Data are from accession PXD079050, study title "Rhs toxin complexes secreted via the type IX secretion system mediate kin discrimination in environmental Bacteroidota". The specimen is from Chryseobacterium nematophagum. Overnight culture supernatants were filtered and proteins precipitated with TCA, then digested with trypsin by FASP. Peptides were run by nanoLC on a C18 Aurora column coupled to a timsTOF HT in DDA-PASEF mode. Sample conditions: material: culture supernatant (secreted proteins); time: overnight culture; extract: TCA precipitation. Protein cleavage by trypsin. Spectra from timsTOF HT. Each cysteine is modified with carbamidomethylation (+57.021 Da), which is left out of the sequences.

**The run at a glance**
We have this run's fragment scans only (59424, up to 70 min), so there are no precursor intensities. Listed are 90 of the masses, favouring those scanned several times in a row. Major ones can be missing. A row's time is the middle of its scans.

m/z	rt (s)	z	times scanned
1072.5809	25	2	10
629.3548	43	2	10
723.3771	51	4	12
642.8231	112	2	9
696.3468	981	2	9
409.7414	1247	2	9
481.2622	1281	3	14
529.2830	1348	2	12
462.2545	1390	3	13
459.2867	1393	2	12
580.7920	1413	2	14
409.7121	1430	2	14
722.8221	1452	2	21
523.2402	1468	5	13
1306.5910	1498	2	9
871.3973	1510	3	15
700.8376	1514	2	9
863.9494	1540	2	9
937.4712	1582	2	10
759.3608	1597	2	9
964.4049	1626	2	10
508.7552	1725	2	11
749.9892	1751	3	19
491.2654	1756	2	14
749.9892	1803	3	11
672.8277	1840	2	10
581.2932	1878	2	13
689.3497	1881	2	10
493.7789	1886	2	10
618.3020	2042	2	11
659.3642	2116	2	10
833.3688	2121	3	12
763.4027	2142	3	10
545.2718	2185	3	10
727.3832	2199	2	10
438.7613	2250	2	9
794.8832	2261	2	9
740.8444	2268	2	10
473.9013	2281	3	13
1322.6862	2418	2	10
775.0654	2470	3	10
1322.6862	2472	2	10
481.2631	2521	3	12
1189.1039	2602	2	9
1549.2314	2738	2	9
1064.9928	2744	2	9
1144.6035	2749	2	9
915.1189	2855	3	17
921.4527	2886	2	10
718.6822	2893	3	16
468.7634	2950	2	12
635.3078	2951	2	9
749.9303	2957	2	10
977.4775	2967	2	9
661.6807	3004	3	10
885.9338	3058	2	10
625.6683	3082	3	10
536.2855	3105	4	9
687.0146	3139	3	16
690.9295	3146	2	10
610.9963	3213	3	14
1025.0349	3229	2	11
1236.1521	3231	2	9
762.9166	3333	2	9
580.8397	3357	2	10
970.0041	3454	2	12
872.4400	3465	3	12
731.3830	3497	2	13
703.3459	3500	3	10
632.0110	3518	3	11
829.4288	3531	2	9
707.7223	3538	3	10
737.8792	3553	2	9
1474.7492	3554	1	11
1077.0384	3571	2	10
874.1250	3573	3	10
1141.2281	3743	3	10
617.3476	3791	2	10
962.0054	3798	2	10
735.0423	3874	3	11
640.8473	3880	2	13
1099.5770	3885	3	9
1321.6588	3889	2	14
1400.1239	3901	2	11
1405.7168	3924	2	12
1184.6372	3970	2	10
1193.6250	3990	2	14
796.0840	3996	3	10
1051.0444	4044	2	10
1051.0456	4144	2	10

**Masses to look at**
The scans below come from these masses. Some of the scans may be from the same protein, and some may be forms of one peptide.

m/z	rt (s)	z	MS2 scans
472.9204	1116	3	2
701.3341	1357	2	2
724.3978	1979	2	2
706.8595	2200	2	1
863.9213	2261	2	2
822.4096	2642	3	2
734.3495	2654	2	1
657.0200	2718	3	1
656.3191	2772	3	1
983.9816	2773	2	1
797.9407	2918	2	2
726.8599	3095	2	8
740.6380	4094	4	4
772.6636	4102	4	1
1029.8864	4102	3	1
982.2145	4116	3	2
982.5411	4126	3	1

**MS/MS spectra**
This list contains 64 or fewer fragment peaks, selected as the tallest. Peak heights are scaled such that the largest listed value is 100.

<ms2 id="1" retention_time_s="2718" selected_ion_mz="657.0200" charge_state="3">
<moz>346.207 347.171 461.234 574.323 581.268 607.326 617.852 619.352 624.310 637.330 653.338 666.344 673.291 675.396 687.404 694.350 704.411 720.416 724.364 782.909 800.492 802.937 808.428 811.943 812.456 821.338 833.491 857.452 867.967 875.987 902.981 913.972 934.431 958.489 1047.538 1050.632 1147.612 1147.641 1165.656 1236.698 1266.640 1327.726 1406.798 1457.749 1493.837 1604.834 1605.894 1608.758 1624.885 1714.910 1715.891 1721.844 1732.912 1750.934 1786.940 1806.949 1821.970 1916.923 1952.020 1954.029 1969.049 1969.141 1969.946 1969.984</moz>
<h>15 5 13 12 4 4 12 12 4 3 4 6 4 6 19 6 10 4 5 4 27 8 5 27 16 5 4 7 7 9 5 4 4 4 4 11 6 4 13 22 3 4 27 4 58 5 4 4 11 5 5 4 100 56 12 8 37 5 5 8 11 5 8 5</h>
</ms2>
Peaks accounted for:
346.207	y3 +AQK
461.234	y4 +D
574.323	y5 +L
687.404	y6 +L
800.492	y7 +I
1050.632	y9 +HI
1165.656	y10 +D
1236.698	y11 +A
675.396	y12^2 +L
1406.798	y13 +G
1493.837	y14 +S
811.943	y15^2 +E
1750.934	y16 +Q
1821.970	y17 +A
347.171	b3 +FAQ
1147.641	y10-H2O
802.937	y15-H2O^2
1732.912	y16-H2O
1969.049	p
Top candidate: FAQESGLADHIILLDAQK [firm]
From: TlpA family protein disulfide reductase (D1631_10530, A0A3M7TGV7)

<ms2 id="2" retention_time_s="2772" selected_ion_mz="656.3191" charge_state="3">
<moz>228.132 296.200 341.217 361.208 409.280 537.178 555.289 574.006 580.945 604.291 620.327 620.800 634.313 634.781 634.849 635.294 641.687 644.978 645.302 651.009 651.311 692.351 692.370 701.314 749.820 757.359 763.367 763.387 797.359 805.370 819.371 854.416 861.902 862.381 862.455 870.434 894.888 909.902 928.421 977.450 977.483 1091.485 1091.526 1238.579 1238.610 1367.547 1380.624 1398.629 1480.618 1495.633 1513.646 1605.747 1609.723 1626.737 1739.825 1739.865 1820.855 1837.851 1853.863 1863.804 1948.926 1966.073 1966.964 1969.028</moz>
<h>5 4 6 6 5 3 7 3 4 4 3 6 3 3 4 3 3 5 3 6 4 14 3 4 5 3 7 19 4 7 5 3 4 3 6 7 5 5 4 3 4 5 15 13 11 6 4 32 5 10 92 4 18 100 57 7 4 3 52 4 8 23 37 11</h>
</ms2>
Peaks accounted for:
361.208	y3 +VDK
555.289	y5 +GH
692.351	y6 +H
763.387	y7 +A
862.455	y8 +V
977.483	y9 +D
1091.526	y10 +N
1238.579	y11 +F
1398.629	y12 +C
1513.646	y13 +D
1626.737	y14 +L
1739.825	y15 +I
1853.863	y16 +N
228.132	b2 +IN
341.217	b3 +I
1820.855	b16
1380.624	y12-H2O
1495.633	y13-H2O
1609.723	y14-NH3
805.370	y14-NH3^2
861.902	y15-NH3^2
537.178	internal DCFN
Top candidate: INILDCFNDVAHGHVDK [firm]
From: Bifunctional chorismate mutase/prephenate dehydratase (D1632_09090, A0A3M7LE03)

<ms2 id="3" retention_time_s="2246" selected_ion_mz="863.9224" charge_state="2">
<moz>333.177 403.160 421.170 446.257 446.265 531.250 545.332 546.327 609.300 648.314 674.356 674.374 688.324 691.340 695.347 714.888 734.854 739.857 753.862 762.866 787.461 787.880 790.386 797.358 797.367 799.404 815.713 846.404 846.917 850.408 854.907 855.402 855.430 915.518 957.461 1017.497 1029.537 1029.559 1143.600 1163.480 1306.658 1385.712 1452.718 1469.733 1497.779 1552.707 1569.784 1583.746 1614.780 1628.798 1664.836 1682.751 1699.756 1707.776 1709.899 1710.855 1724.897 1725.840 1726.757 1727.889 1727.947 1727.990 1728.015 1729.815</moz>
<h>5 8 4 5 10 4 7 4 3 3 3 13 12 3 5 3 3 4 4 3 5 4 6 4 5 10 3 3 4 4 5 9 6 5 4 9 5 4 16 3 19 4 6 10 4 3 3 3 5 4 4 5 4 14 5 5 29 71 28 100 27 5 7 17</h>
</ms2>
Peaks accounted for:
333.177	y3 +GEK
446.257	y4 +L
545.332	y5 +V
674.374	y6 +E
787.461	y7 +L
915.518	y8 +Q
1029.559	y9 +N
1143.600	y10 +N
1306.658	y11 +Y
1469.733	y12 +Y
799.404	y13^2 +Q
421.170	b3 +EQY
1452.718	y12-NH3
790.386	y13-H2O^2
403.160	b3-H2O
854.907	p-H2O^2
855.402	p-NH3^2
Top candidate: EQYYNNQLEVLGEK [firm]
From: Bifunctional chorismate mutase/prephenate dehydratase (D1632_09090, A0A3M7LE03)

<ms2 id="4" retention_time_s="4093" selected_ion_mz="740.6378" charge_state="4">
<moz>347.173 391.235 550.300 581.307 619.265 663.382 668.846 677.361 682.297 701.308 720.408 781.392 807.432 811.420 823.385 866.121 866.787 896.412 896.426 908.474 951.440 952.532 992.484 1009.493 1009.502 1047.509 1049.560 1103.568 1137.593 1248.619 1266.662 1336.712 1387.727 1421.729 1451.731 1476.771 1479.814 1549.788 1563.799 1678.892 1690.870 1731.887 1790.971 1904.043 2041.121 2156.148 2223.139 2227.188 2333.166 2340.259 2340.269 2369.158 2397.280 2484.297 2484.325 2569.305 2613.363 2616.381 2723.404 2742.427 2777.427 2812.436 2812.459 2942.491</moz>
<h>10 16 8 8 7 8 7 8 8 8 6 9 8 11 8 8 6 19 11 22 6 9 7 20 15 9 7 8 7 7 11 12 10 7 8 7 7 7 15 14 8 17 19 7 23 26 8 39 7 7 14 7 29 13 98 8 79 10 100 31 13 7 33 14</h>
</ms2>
Against scan 1, the neutral mass is about 990.48 Da heavier. Shared peaks include that scan's b3. Moved by the same mass: scan 1's y4 to 1451.731 (y12 here), y7 to 1790.971 (y15 here), y9 to 2041.121 (y17 here), y10 to 2156.148 (y18 here), y11 to 2227.188 (y19 here).
Peaks accounted for:
391.235	y3 +FPK
781.392	y6 +ENF
896.412	y7 +D
1009.502	y8 +L
1137.593	y9 +K
668.846	y11^2 +AQ
1451.731	y12 +D
1790.971	y15 +ILL
1904.043	y16 +I
952.532	y16^2
2041.121	y17 +H
2156.148	y18 +D
2227.188	y19 +A
2340.259	y20 +L
2397.280	y21 +G
2484.325	y22 +S
2613.363	y23 +E
2812.459	y25 +AQ
347.173	b3 +FAQ
2569.305	b23
992.484	y8-NH3
1248.619	y10-NH3
2723.404	y24-H2O
Top candidate: FAQESGLADHIILLDAQKLDENFFPK [firm]
From: TlpA family protein disulfide reductase (D1631_10530, A0A3M7TGV7)

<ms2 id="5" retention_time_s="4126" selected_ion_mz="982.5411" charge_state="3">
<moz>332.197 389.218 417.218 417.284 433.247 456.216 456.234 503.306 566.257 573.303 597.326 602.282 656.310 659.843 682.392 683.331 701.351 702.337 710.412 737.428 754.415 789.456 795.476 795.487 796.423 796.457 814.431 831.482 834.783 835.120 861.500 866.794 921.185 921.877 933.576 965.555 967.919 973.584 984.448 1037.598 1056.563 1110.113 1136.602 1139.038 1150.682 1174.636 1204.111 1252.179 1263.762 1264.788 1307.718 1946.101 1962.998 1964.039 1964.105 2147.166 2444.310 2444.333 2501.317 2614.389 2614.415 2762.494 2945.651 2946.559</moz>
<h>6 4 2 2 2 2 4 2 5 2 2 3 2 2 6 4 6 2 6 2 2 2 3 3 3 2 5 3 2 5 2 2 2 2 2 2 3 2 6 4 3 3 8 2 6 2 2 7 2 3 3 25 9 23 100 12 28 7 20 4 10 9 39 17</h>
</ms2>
Peaks accounted for:
2147.166	y19
2444.310	y22 +PQ[+0.9840]A
2501.317	y23 +G
2614.415	y24 +L
1307.718	y24^2
332.197	b3 +IAF
710.412	y6-H2O
Top candidate: IAFLGPQ[+0.9840]ASFTQLAASQLFPKEELIPK [speculative]; or IAFLGPQASFTQ[+0.9840]LAASQLFPKEELIPK [speculative]; or IAFLGPQASFTQLAASQ[+0.9840]LFPKEELIPK [speculative]
Too few site-determining ions to place the modification firmly.
From: Bifunctional chorismate mutase/prephenate dehydratase (D1632_09090, A0A3M7LE03), if the peptide is right

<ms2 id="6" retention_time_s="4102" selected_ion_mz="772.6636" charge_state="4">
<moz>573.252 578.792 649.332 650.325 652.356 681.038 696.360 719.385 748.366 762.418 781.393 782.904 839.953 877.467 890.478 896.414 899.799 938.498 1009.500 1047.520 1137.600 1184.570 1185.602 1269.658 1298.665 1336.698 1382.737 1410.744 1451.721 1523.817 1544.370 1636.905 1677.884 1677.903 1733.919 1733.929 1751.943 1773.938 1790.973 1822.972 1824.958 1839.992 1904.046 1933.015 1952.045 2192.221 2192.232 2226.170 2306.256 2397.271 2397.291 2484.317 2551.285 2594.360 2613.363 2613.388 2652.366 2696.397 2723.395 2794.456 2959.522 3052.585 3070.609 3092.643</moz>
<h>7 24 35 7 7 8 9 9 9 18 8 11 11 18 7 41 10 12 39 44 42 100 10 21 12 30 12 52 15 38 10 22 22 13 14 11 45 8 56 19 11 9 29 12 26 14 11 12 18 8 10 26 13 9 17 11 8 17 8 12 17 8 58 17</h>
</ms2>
Compared with scan 4, the neutral mass is about 128.10 Da heavier. Shared peaks include scan 4's y8, y9, y12, y15, y16, y21, y22 and y23.
Peaks accounted for:
652.356	y5
781.393	y6 +E
896.414	y7 +D
1009.500	y8 +L
1137.600	y9 +K
1336.698	y11 +AQ
1451.721	y12 +D
782.904	y13^2 +L
1677.884	y14 +L
1790.973	y15 +I
1904.046	y16 +I
681.038	y17^3 +H
719.385	y18^3 +D
2397.271	y21 +GLA
2484.317	y22 +S
2613.363	y23 +E
2959.522	y26 +FAQ
748.366	b7
1047.520	b10 +LAD
1184.570	b11 +H
649.332	b12^2 +I
1410.744	b13 +I
1523.817	b14 +L
762.418	b14^2
1636.905	b15 +L
1751.943	b16 +D
1822.972	b17 +A
2192.221	b20 +QKL
899.799	b24^3
1773.938	y15-NH3
1298.665	y23-NH3^2
2723.395	y24-H2O
2794.456	y25-H2O
1733.919	b16-H2O
1933.015	b18-H2O
1382.737	a13
Top candidate: KFAQESGLADHIILLDAQKLDENFFPK [firm]
From: TlpA family protein disulfide reductase (D1631_10530, A0A3M7TGV7)

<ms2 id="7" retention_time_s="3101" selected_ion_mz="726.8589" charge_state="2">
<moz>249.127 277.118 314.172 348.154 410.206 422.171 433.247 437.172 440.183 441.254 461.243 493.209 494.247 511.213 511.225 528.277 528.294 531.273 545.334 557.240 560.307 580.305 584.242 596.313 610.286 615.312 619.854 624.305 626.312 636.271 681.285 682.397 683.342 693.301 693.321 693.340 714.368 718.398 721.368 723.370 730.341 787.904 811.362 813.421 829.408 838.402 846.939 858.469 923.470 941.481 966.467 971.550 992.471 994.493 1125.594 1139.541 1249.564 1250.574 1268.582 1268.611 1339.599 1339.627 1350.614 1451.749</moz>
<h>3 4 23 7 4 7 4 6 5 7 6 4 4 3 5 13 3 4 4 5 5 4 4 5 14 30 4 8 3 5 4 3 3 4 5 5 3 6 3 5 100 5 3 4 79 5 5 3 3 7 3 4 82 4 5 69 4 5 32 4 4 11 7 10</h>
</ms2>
Peaks accounted for: no ion series assigned
Top candidate: none found

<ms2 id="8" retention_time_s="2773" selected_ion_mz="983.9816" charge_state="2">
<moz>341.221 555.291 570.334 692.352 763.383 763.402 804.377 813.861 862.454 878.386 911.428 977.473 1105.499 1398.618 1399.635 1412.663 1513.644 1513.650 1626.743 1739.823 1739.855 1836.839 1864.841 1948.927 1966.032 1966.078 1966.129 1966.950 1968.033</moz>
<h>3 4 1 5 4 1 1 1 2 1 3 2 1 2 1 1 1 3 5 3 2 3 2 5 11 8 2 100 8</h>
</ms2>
The same neutral mass as scan 2, in a different charge state and at about the same time. Recurring here: scan 2's y6, y7, y8, y9, y12, y13, y14 and y15.
Peaks accounted for:
555.291	y5
692.352	y6 +H
763.383	y7 +A
862.454	y8 +V
977.473	y9 +D
1398.618	y12 +CFN
1513.650	y13 +D
1626.743	y14 +L
813.861	y14^2
1739.823	y15 +I
341.221	b3 +INI
1105.499	b9
1412.663	b12 +VAH
1836.839	y16-NH3
1966.950	p
Top candidate: INILDCFNDVAHGHVDK [firm]
From: Bifunctional chorismate mutase/prephenate dehydratase (D1632_09090, A0A3M7LE03)

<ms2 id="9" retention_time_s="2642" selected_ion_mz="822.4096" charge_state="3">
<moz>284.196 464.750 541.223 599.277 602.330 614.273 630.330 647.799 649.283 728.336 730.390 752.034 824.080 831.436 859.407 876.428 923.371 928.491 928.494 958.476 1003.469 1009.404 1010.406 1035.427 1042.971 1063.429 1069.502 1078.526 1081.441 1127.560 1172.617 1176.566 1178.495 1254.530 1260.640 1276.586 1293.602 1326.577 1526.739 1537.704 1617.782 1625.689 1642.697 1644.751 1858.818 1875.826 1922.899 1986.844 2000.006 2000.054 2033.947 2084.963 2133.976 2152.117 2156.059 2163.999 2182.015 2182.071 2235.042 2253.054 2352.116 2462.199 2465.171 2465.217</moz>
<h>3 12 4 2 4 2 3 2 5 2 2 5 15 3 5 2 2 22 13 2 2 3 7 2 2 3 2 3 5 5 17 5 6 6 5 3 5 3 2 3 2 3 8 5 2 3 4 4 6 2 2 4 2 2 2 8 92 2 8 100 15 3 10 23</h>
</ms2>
Peaks accounted for: no ion series assigned
Top candidate: no reliable match

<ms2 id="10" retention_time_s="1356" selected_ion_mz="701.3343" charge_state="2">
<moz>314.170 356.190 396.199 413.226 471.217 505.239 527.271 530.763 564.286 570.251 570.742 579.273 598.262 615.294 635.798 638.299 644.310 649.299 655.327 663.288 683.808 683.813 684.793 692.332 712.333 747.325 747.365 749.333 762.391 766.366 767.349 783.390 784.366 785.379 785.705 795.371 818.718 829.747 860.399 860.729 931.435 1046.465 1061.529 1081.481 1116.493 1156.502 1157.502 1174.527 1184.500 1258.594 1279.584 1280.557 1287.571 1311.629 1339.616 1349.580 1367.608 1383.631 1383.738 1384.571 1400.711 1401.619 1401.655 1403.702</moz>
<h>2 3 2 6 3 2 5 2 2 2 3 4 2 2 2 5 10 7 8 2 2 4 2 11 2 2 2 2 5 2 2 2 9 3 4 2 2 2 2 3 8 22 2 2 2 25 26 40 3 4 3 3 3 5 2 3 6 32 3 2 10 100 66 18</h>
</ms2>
Peaks accounted for:
413.226	y3 +HTR
527.271	y4 +N
655.327	y5 +Q
784.366	y6 +E
931.435	y7 +F
1046.465	y8 +D
1174.527	y9 +Q
644.310	y10^2 +I
356.190	b3 +NIQ
471.217	b4 +D
747.325	b6 +FE
396.199	y3-NH3
638.299	y5-NH3
766.366	y6-H2O
767.349	y6-NH3
1156.502	y9-H2O
1157.502	y9-NH3
635.798	y10-NH3^2
692.332	p-H2O^2
1401.655	p
Top candidate: NIQDFEQNHTR [firm]
From: Bifunctional chorismate mutase/prephenate dehydratase (D1632_09090, A0A3M7LE03)

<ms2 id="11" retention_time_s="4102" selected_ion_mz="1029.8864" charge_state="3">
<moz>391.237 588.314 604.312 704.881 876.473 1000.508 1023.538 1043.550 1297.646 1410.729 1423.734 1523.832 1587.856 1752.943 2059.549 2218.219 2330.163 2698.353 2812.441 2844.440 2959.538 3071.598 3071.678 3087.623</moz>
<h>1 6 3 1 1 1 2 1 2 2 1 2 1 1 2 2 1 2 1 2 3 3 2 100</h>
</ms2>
The same neutral mass as scan 6, in a different charge state and at about the same time. Shared peaks include scan 6's b13, b14 and y26.
Peaks accounted for:
391.237	y3 +FPK
2812.441	y25
2959.538	y26 +F
604.312	b5
1297.646	b12
1410.729	b13 +I
1523.832	b14 +L
876.473	b16^2 +LD
2844.440	b25
3087.623	p
Top candidate: KFAQESGLADHIILLDAQKLDENFFPK [good]
From: TlpA family protein disulfide reductase (D1631_10530, A0A3M7TGV7)

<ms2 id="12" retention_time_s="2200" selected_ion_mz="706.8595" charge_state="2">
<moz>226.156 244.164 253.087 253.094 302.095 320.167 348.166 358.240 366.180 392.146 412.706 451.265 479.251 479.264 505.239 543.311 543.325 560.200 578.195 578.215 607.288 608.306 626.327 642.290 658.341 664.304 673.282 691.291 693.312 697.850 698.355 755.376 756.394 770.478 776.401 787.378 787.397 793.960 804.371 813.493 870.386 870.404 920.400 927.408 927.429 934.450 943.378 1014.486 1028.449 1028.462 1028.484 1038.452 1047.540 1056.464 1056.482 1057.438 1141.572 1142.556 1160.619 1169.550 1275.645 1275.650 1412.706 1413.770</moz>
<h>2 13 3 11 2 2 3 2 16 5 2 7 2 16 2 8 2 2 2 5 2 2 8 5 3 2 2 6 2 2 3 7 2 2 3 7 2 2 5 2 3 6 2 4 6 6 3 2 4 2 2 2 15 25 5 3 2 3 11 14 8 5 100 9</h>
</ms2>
Peaks accounted for:
244.164	y2 +PK
543.311	y5 +GEI
658.341	y6 +D
787.378	y7 +E
934.450	y8 +F
1047.540	y9 +I
1160.619	y10 +I
1275.645	y11 +D
253.094	b2 +HD
366.180	b3 +I
479.264	b4 +I
626.327	b5 +F
755.376	b6 +E
870.404	b7 +D
927.429	b8 +G
1056.464	b9 +E
1169.550	b10 +I
226.156	y2-H2O
348.166	b3-H2O
1038.452	b9-H2O
451.265	a4
1028.462	a9
697.850	p-H2O^2
698.355	p-NH3^2
1412.706	p
392.146	internal FED
Top candidate: HDIIFEDGEIPK [firm]
From: Crp/Fnr family transcriptional regulator (D1631_04425, A0A3M7TE15)

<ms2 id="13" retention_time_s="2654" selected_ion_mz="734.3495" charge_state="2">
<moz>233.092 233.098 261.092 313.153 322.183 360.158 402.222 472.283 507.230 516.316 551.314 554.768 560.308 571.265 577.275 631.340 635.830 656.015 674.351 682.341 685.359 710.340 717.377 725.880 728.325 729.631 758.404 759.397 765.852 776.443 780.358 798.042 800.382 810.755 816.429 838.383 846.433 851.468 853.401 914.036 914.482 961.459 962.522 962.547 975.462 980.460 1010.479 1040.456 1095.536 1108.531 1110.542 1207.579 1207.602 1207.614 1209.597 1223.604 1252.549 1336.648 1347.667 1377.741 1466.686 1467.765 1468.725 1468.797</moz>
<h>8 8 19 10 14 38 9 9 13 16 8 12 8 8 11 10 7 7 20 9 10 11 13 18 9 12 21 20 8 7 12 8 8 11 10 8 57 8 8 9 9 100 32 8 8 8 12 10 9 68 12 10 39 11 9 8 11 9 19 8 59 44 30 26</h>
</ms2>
Peaks accounted for:
516.316	y4
631.340	y5 +D
759.397	y6 +Q
846.433	y7 +S
961.459	y8 +D
1108.531	y9 +F
554.768	y9^2
1207.602	y10 +V
1336.648	y11 +E
261.092	b2 +ME
360.158	b3 +V
507.230	b4 +F
233.098	a2
Top candidate: MEVFDSQDILDR [firm]
From: Alpha/beta hydrolase (D1632_11235, A0A3M7LBK7)

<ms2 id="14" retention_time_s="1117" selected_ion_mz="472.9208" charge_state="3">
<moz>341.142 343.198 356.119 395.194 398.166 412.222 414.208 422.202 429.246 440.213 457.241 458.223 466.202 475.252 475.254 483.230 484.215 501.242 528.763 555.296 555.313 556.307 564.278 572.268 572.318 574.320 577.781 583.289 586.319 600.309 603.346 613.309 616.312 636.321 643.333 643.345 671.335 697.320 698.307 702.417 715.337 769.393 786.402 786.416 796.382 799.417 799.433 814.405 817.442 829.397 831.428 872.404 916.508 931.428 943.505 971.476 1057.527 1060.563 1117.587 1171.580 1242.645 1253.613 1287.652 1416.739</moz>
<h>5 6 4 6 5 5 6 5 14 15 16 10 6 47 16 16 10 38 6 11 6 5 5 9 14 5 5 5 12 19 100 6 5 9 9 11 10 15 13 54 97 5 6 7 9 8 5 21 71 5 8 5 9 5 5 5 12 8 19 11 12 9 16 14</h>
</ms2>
Peaks accounted for: no ion series assigned
Top candidate: no peptide assigned

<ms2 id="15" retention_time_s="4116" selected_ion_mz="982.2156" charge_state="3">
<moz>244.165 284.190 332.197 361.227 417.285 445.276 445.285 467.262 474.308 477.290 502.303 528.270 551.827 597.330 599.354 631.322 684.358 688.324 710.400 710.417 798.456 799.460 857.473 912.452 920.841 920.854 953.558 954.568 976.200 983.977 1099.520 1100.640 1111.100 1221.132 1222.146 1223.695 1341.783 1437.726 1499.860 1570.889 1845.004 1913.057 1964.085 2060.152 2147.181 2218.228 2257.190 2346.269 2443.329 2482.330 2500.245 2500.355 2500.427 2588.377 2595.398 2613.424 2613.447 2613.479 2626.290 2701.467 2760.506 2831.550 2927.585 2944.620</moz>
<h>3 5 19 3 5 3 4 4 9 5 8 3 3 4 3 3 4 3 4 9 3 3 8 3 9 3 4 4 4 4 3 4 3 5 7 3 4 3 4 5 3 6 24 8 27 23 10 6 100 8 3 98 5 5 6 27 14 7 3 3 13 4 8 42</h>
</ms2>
Peaks accounted for:
244.165	y2 +PK
953.558	y8
477.290	y8^2
1100.640	y9 +F
1341.783	y11 +QL
1499.860	y13 +AS
1570.889	y14 +A
1913.057	y17 +TQL
2060.152	y18 +F
2147.181	y19 +S
2218.228	y20 +A
2443.329	y22 +PQ
2500.355	y23 +G
2613.424	y24 +L
2760.506	y25 +F
920.841	y25^3
2831.550	y26 +A
332.197	b3 +IAF
445.285	b4 +L
502.303	b5 +G
599.354	b6 +P
798.456	b8 +QA
1845.004	b18
2346.269	b22
2588.377	b24 +EL
2701.467	b25 +I
2482.330	y23-H2O
2595.398	y24-H2O
710.400	b7-NH3
417.285	a4
474.308	a5
976.200	p-H2O^3
2944.620	p
597.330	internal PKEEL
954.568	y8 M+1
Top candidate: IAFLGPQASFTQLAASQLFPKEELIPK [firm]
From: Bifunctional chorismate mutase/prephenate dehydratase (D1632_09090, A0A3M7LE03)

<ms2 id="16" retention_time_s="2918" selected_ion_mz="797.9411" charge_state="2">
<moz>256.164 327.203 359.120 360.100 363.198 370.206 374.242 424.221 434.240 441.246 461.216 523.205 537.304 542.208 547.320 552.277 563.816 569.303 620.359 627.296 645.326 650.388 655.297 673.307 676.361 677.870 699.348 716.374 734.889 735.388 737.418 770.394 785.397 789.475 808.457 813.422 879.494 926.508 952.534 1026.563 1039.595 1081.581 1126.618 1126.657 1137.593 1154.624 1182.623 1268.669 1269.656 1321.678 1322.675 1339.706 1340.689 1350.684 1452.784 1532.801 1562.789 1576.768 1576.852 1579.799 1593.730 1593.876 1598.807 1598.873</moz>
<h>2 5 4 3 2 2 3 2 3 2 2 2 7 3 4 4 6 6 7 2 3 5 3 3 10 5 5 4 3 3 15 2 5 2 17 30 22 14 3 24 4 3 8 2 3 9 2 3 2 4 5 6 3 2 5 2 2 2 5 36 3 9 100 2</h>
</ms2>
Peaks accounted for:
374.242	y3 +NLK
537.304	y4 +Y
650.388	y5 +L
737.418	y6 +S
808.457	y7 +A
879.494	y8 +A
1026.563	y9 +F
1154.624	y10 +Q
1268.669	y11 +N
1339.706	y12 +A
1452.784	y13 +I
256.164	b3 +AAI
327.203	b4 +A
441.246	b5 +N
569.303	b6 +Q
716.374	b7 +F
1137.593	y10-NH3
1322.675	y12-NH3
424.221	b5-NH3
552.277	b6-NH3
699.348	b7-NH3
370.206	internal AIAN
461.216	internal ANQF
Top candidate: AAIANQFAASLYNLK [firm]
From: Bifunctional chorismate mutase/prephenate dehydratase (D1632_09090, A0A3M7LE03)
Likely also present: YSYTEYSTLLDIK [z=2] - y7 789.475, y8 952.534, y9 1081.581, y10 1182.623

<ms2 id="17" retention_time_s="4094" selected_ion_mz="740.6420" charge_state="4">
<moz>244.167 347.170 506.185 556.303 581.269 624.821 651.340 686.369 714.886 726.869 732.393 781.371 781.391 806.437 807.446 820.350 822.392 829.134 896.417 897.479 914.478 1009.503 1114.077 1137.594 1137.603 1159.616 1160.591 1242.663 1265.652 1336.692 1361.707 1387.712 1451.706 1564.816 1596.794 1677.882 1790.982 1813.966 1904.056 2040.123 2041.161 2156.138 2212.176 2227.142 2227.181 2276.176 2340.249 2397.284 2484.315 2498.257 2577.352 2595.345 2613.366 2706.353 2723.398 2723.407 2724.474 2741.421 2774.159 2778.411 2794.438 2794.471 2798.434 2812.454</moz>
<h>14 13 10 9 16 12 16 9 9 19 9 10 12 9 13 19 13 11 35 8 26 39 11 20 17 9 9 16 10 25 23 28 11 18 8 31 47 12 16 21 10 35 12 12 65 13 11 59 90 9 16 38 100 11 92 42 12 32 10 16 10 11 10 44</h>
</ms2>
Same precursor as scan 4 and at about the same time. The peaks in common include scan 4's y16, y18, y19, y20, y21, y22, y23 and y25.
Peaks accounted for:
244.167	y2 +PK
781.391	y6
896.417	y7 +D
1009.503	y8 +L
1137.594	y9 +K
1265.652	y10 +Q
1336.692	y11 +A
1451.706	y12 +D
1564.816	y13 +L
1677.882	y14 +L
1790.982	y15 +I
1904.056	y16 +I
2156.138	y18 +DH
2227.181	y19 +A
2340.249	y20 +L
2397.284	y21 +G
2484.315	y22 +S
1242.663	y22^2
2613.366	y23 +E
2741.421	y24 +Q
914.478	y24^3
2812.454	y25 +A
347.170	b3 +FAQ
624.821	y10-NH3^2
2595.345	y23-H2O
2723.407	y24-H2O
2794.438	y25-H2O
506.185	internal DENF
Top candidate: FAQESGLADHIILLDAQKLDENFFPK [firm]
From: TlpA family protein disulfide reductase (D1631_10530, A0A3M7TGV7)

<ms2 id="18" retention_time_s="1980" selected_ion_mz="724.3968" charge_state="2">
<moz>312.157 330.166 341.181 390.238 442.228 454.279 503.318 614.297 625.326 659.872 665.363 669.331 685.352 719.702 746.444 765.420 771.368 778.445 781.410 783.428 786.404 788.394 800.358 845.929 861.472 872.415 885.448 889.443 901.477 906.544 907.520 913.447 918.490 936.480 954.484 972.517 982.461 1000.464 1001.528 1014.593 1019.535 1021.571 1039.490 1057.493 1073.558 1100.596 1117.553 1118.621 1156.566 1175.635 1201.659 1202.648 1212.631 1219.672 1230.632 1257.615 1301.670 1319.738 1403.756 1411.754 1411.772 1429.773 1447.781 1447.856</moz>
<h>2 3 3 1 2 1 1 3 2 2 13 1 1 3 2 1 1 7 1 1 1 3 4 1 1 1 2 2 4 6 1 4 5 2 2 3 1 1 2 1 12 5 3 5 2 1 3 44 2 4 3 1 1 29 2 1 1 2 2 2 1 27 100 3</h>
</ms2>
Peaks accounted for:
665.363	y6
778.445	y7 +I
906.544	y8 +K
1021.571	y9 +D
1118.621	y10 +P
1219.672	y11 +T
659.872	y12^2 +V
330.166	b3 +EVT
783.428	b7
954.484	b9 +GN
1117.553	b10 +Y
1230.632	b11 +L
1301.670	b12 +A
1100.596	y10-H2O
1201.659	y11-H2O
1202.648	y11-NH3
312.157	b3-H2O
765.420	b7-H2O
936.480	b9-H2O
1212.631	b11-H2O
1447.781	p
341.181	internal PDK
442.228	internal TPDK
625.326	internal PDKIGN
Top candidate: EVTPDKIGNYLAK [firm]
From: TlpA family protein disulfide reductase (D1631_10530, A0A3M7TGV7)

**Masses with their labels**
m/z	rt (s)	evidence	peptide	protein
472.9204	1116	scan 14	unlabelled	-
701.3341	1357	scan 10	NIQDFEQNHTR	Bifunctional chorismate mutase/prephenate dehydratase (A0A3M7LE03)
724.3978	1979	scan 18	EVTPDKIGNYLAK	TlpA family protein disulfide reductase (A0A3M7TGV7)
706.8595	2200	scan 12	HDIIFEDGEIPK	Crp/Fnr family transcriptional regulator (A0A3M7TE15)
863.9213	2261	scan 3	EQYYNNQLEVLGEK	Bifunctional chorismate mutase/prephenate dehydratase (A0A3M7LE03)
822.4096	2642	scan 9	unlabelled	-
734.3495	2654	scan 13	MEVFDSQDILDR	Alpha/beta hydrolase (A0A3M7LBK7)
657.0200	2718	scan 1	FAQESGLADHIILLDAQK	TlpA family protein disulfide reductase (A0A3M7TGV7)
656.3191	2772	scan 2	INILDCFNDVAHGHVDK	Bifunctional chorismate mutase/prephenate dehydratase (A0A3M7LE03)
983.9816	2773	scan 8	INILDCFNDVAHGHVDK	Bifunctional chorismate mutase/prephenate dehydratase (A0A3M7LE03)
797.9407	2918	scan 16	AAIANQFAASLYNLK	Bifunctional chorismate mutase/prephenate dehydratase (A0A3M7LE03)
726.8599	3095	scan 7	unlabelled	-
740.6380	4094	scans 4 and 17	FAQESGLADHIILLDAQKLDENFFPK	TlpA family protein disulfide reductase (A0A3M7TGV7)
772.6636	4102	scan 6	KFAQESGLADHIILLDAQKLDENFFPK	TlpA family protein disulfide reductase (A0A3M7TGV7)
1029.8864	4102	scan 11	KFAQESGLADHIILLDAQKLDENFFPK	TlpA family protein disulfide reductase (A0A3M7TGV7)
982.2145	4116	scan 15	IAFLGPQASFTQLAASQLFPKEELIPK	Bifunctional chorismate mutase/prephenate dehydratase (A0A3M7LE03)
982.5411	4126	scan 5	IAFLGPQ[+0.9840]ASFTQLAASQLFPKEELIPK (only a guess)	Bifunctional chorismate mutase/prephenate dehydratase (A0A3M7LE03), if the peptide is right

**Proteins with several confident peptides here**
- Scans 1, 4, 6, 11, 17 and 18: 4 peptides of TlpA family protein disulfide reductase (D1631_10530, A0A3M7TGV7). These scans cover residues 50-62 and 118-144 of its 186 residues.
- Scans 2, 3, 8, 10, 15 and 16: 5 peptides of Bifunctional chorismate mutase/prephenate dehydratase (D1632_09090, A0A3M7LE03). These scans cover residues 3-46, 145-159, 164-174 and 183-196 of its 282 residues. Scan 5 may belong here too.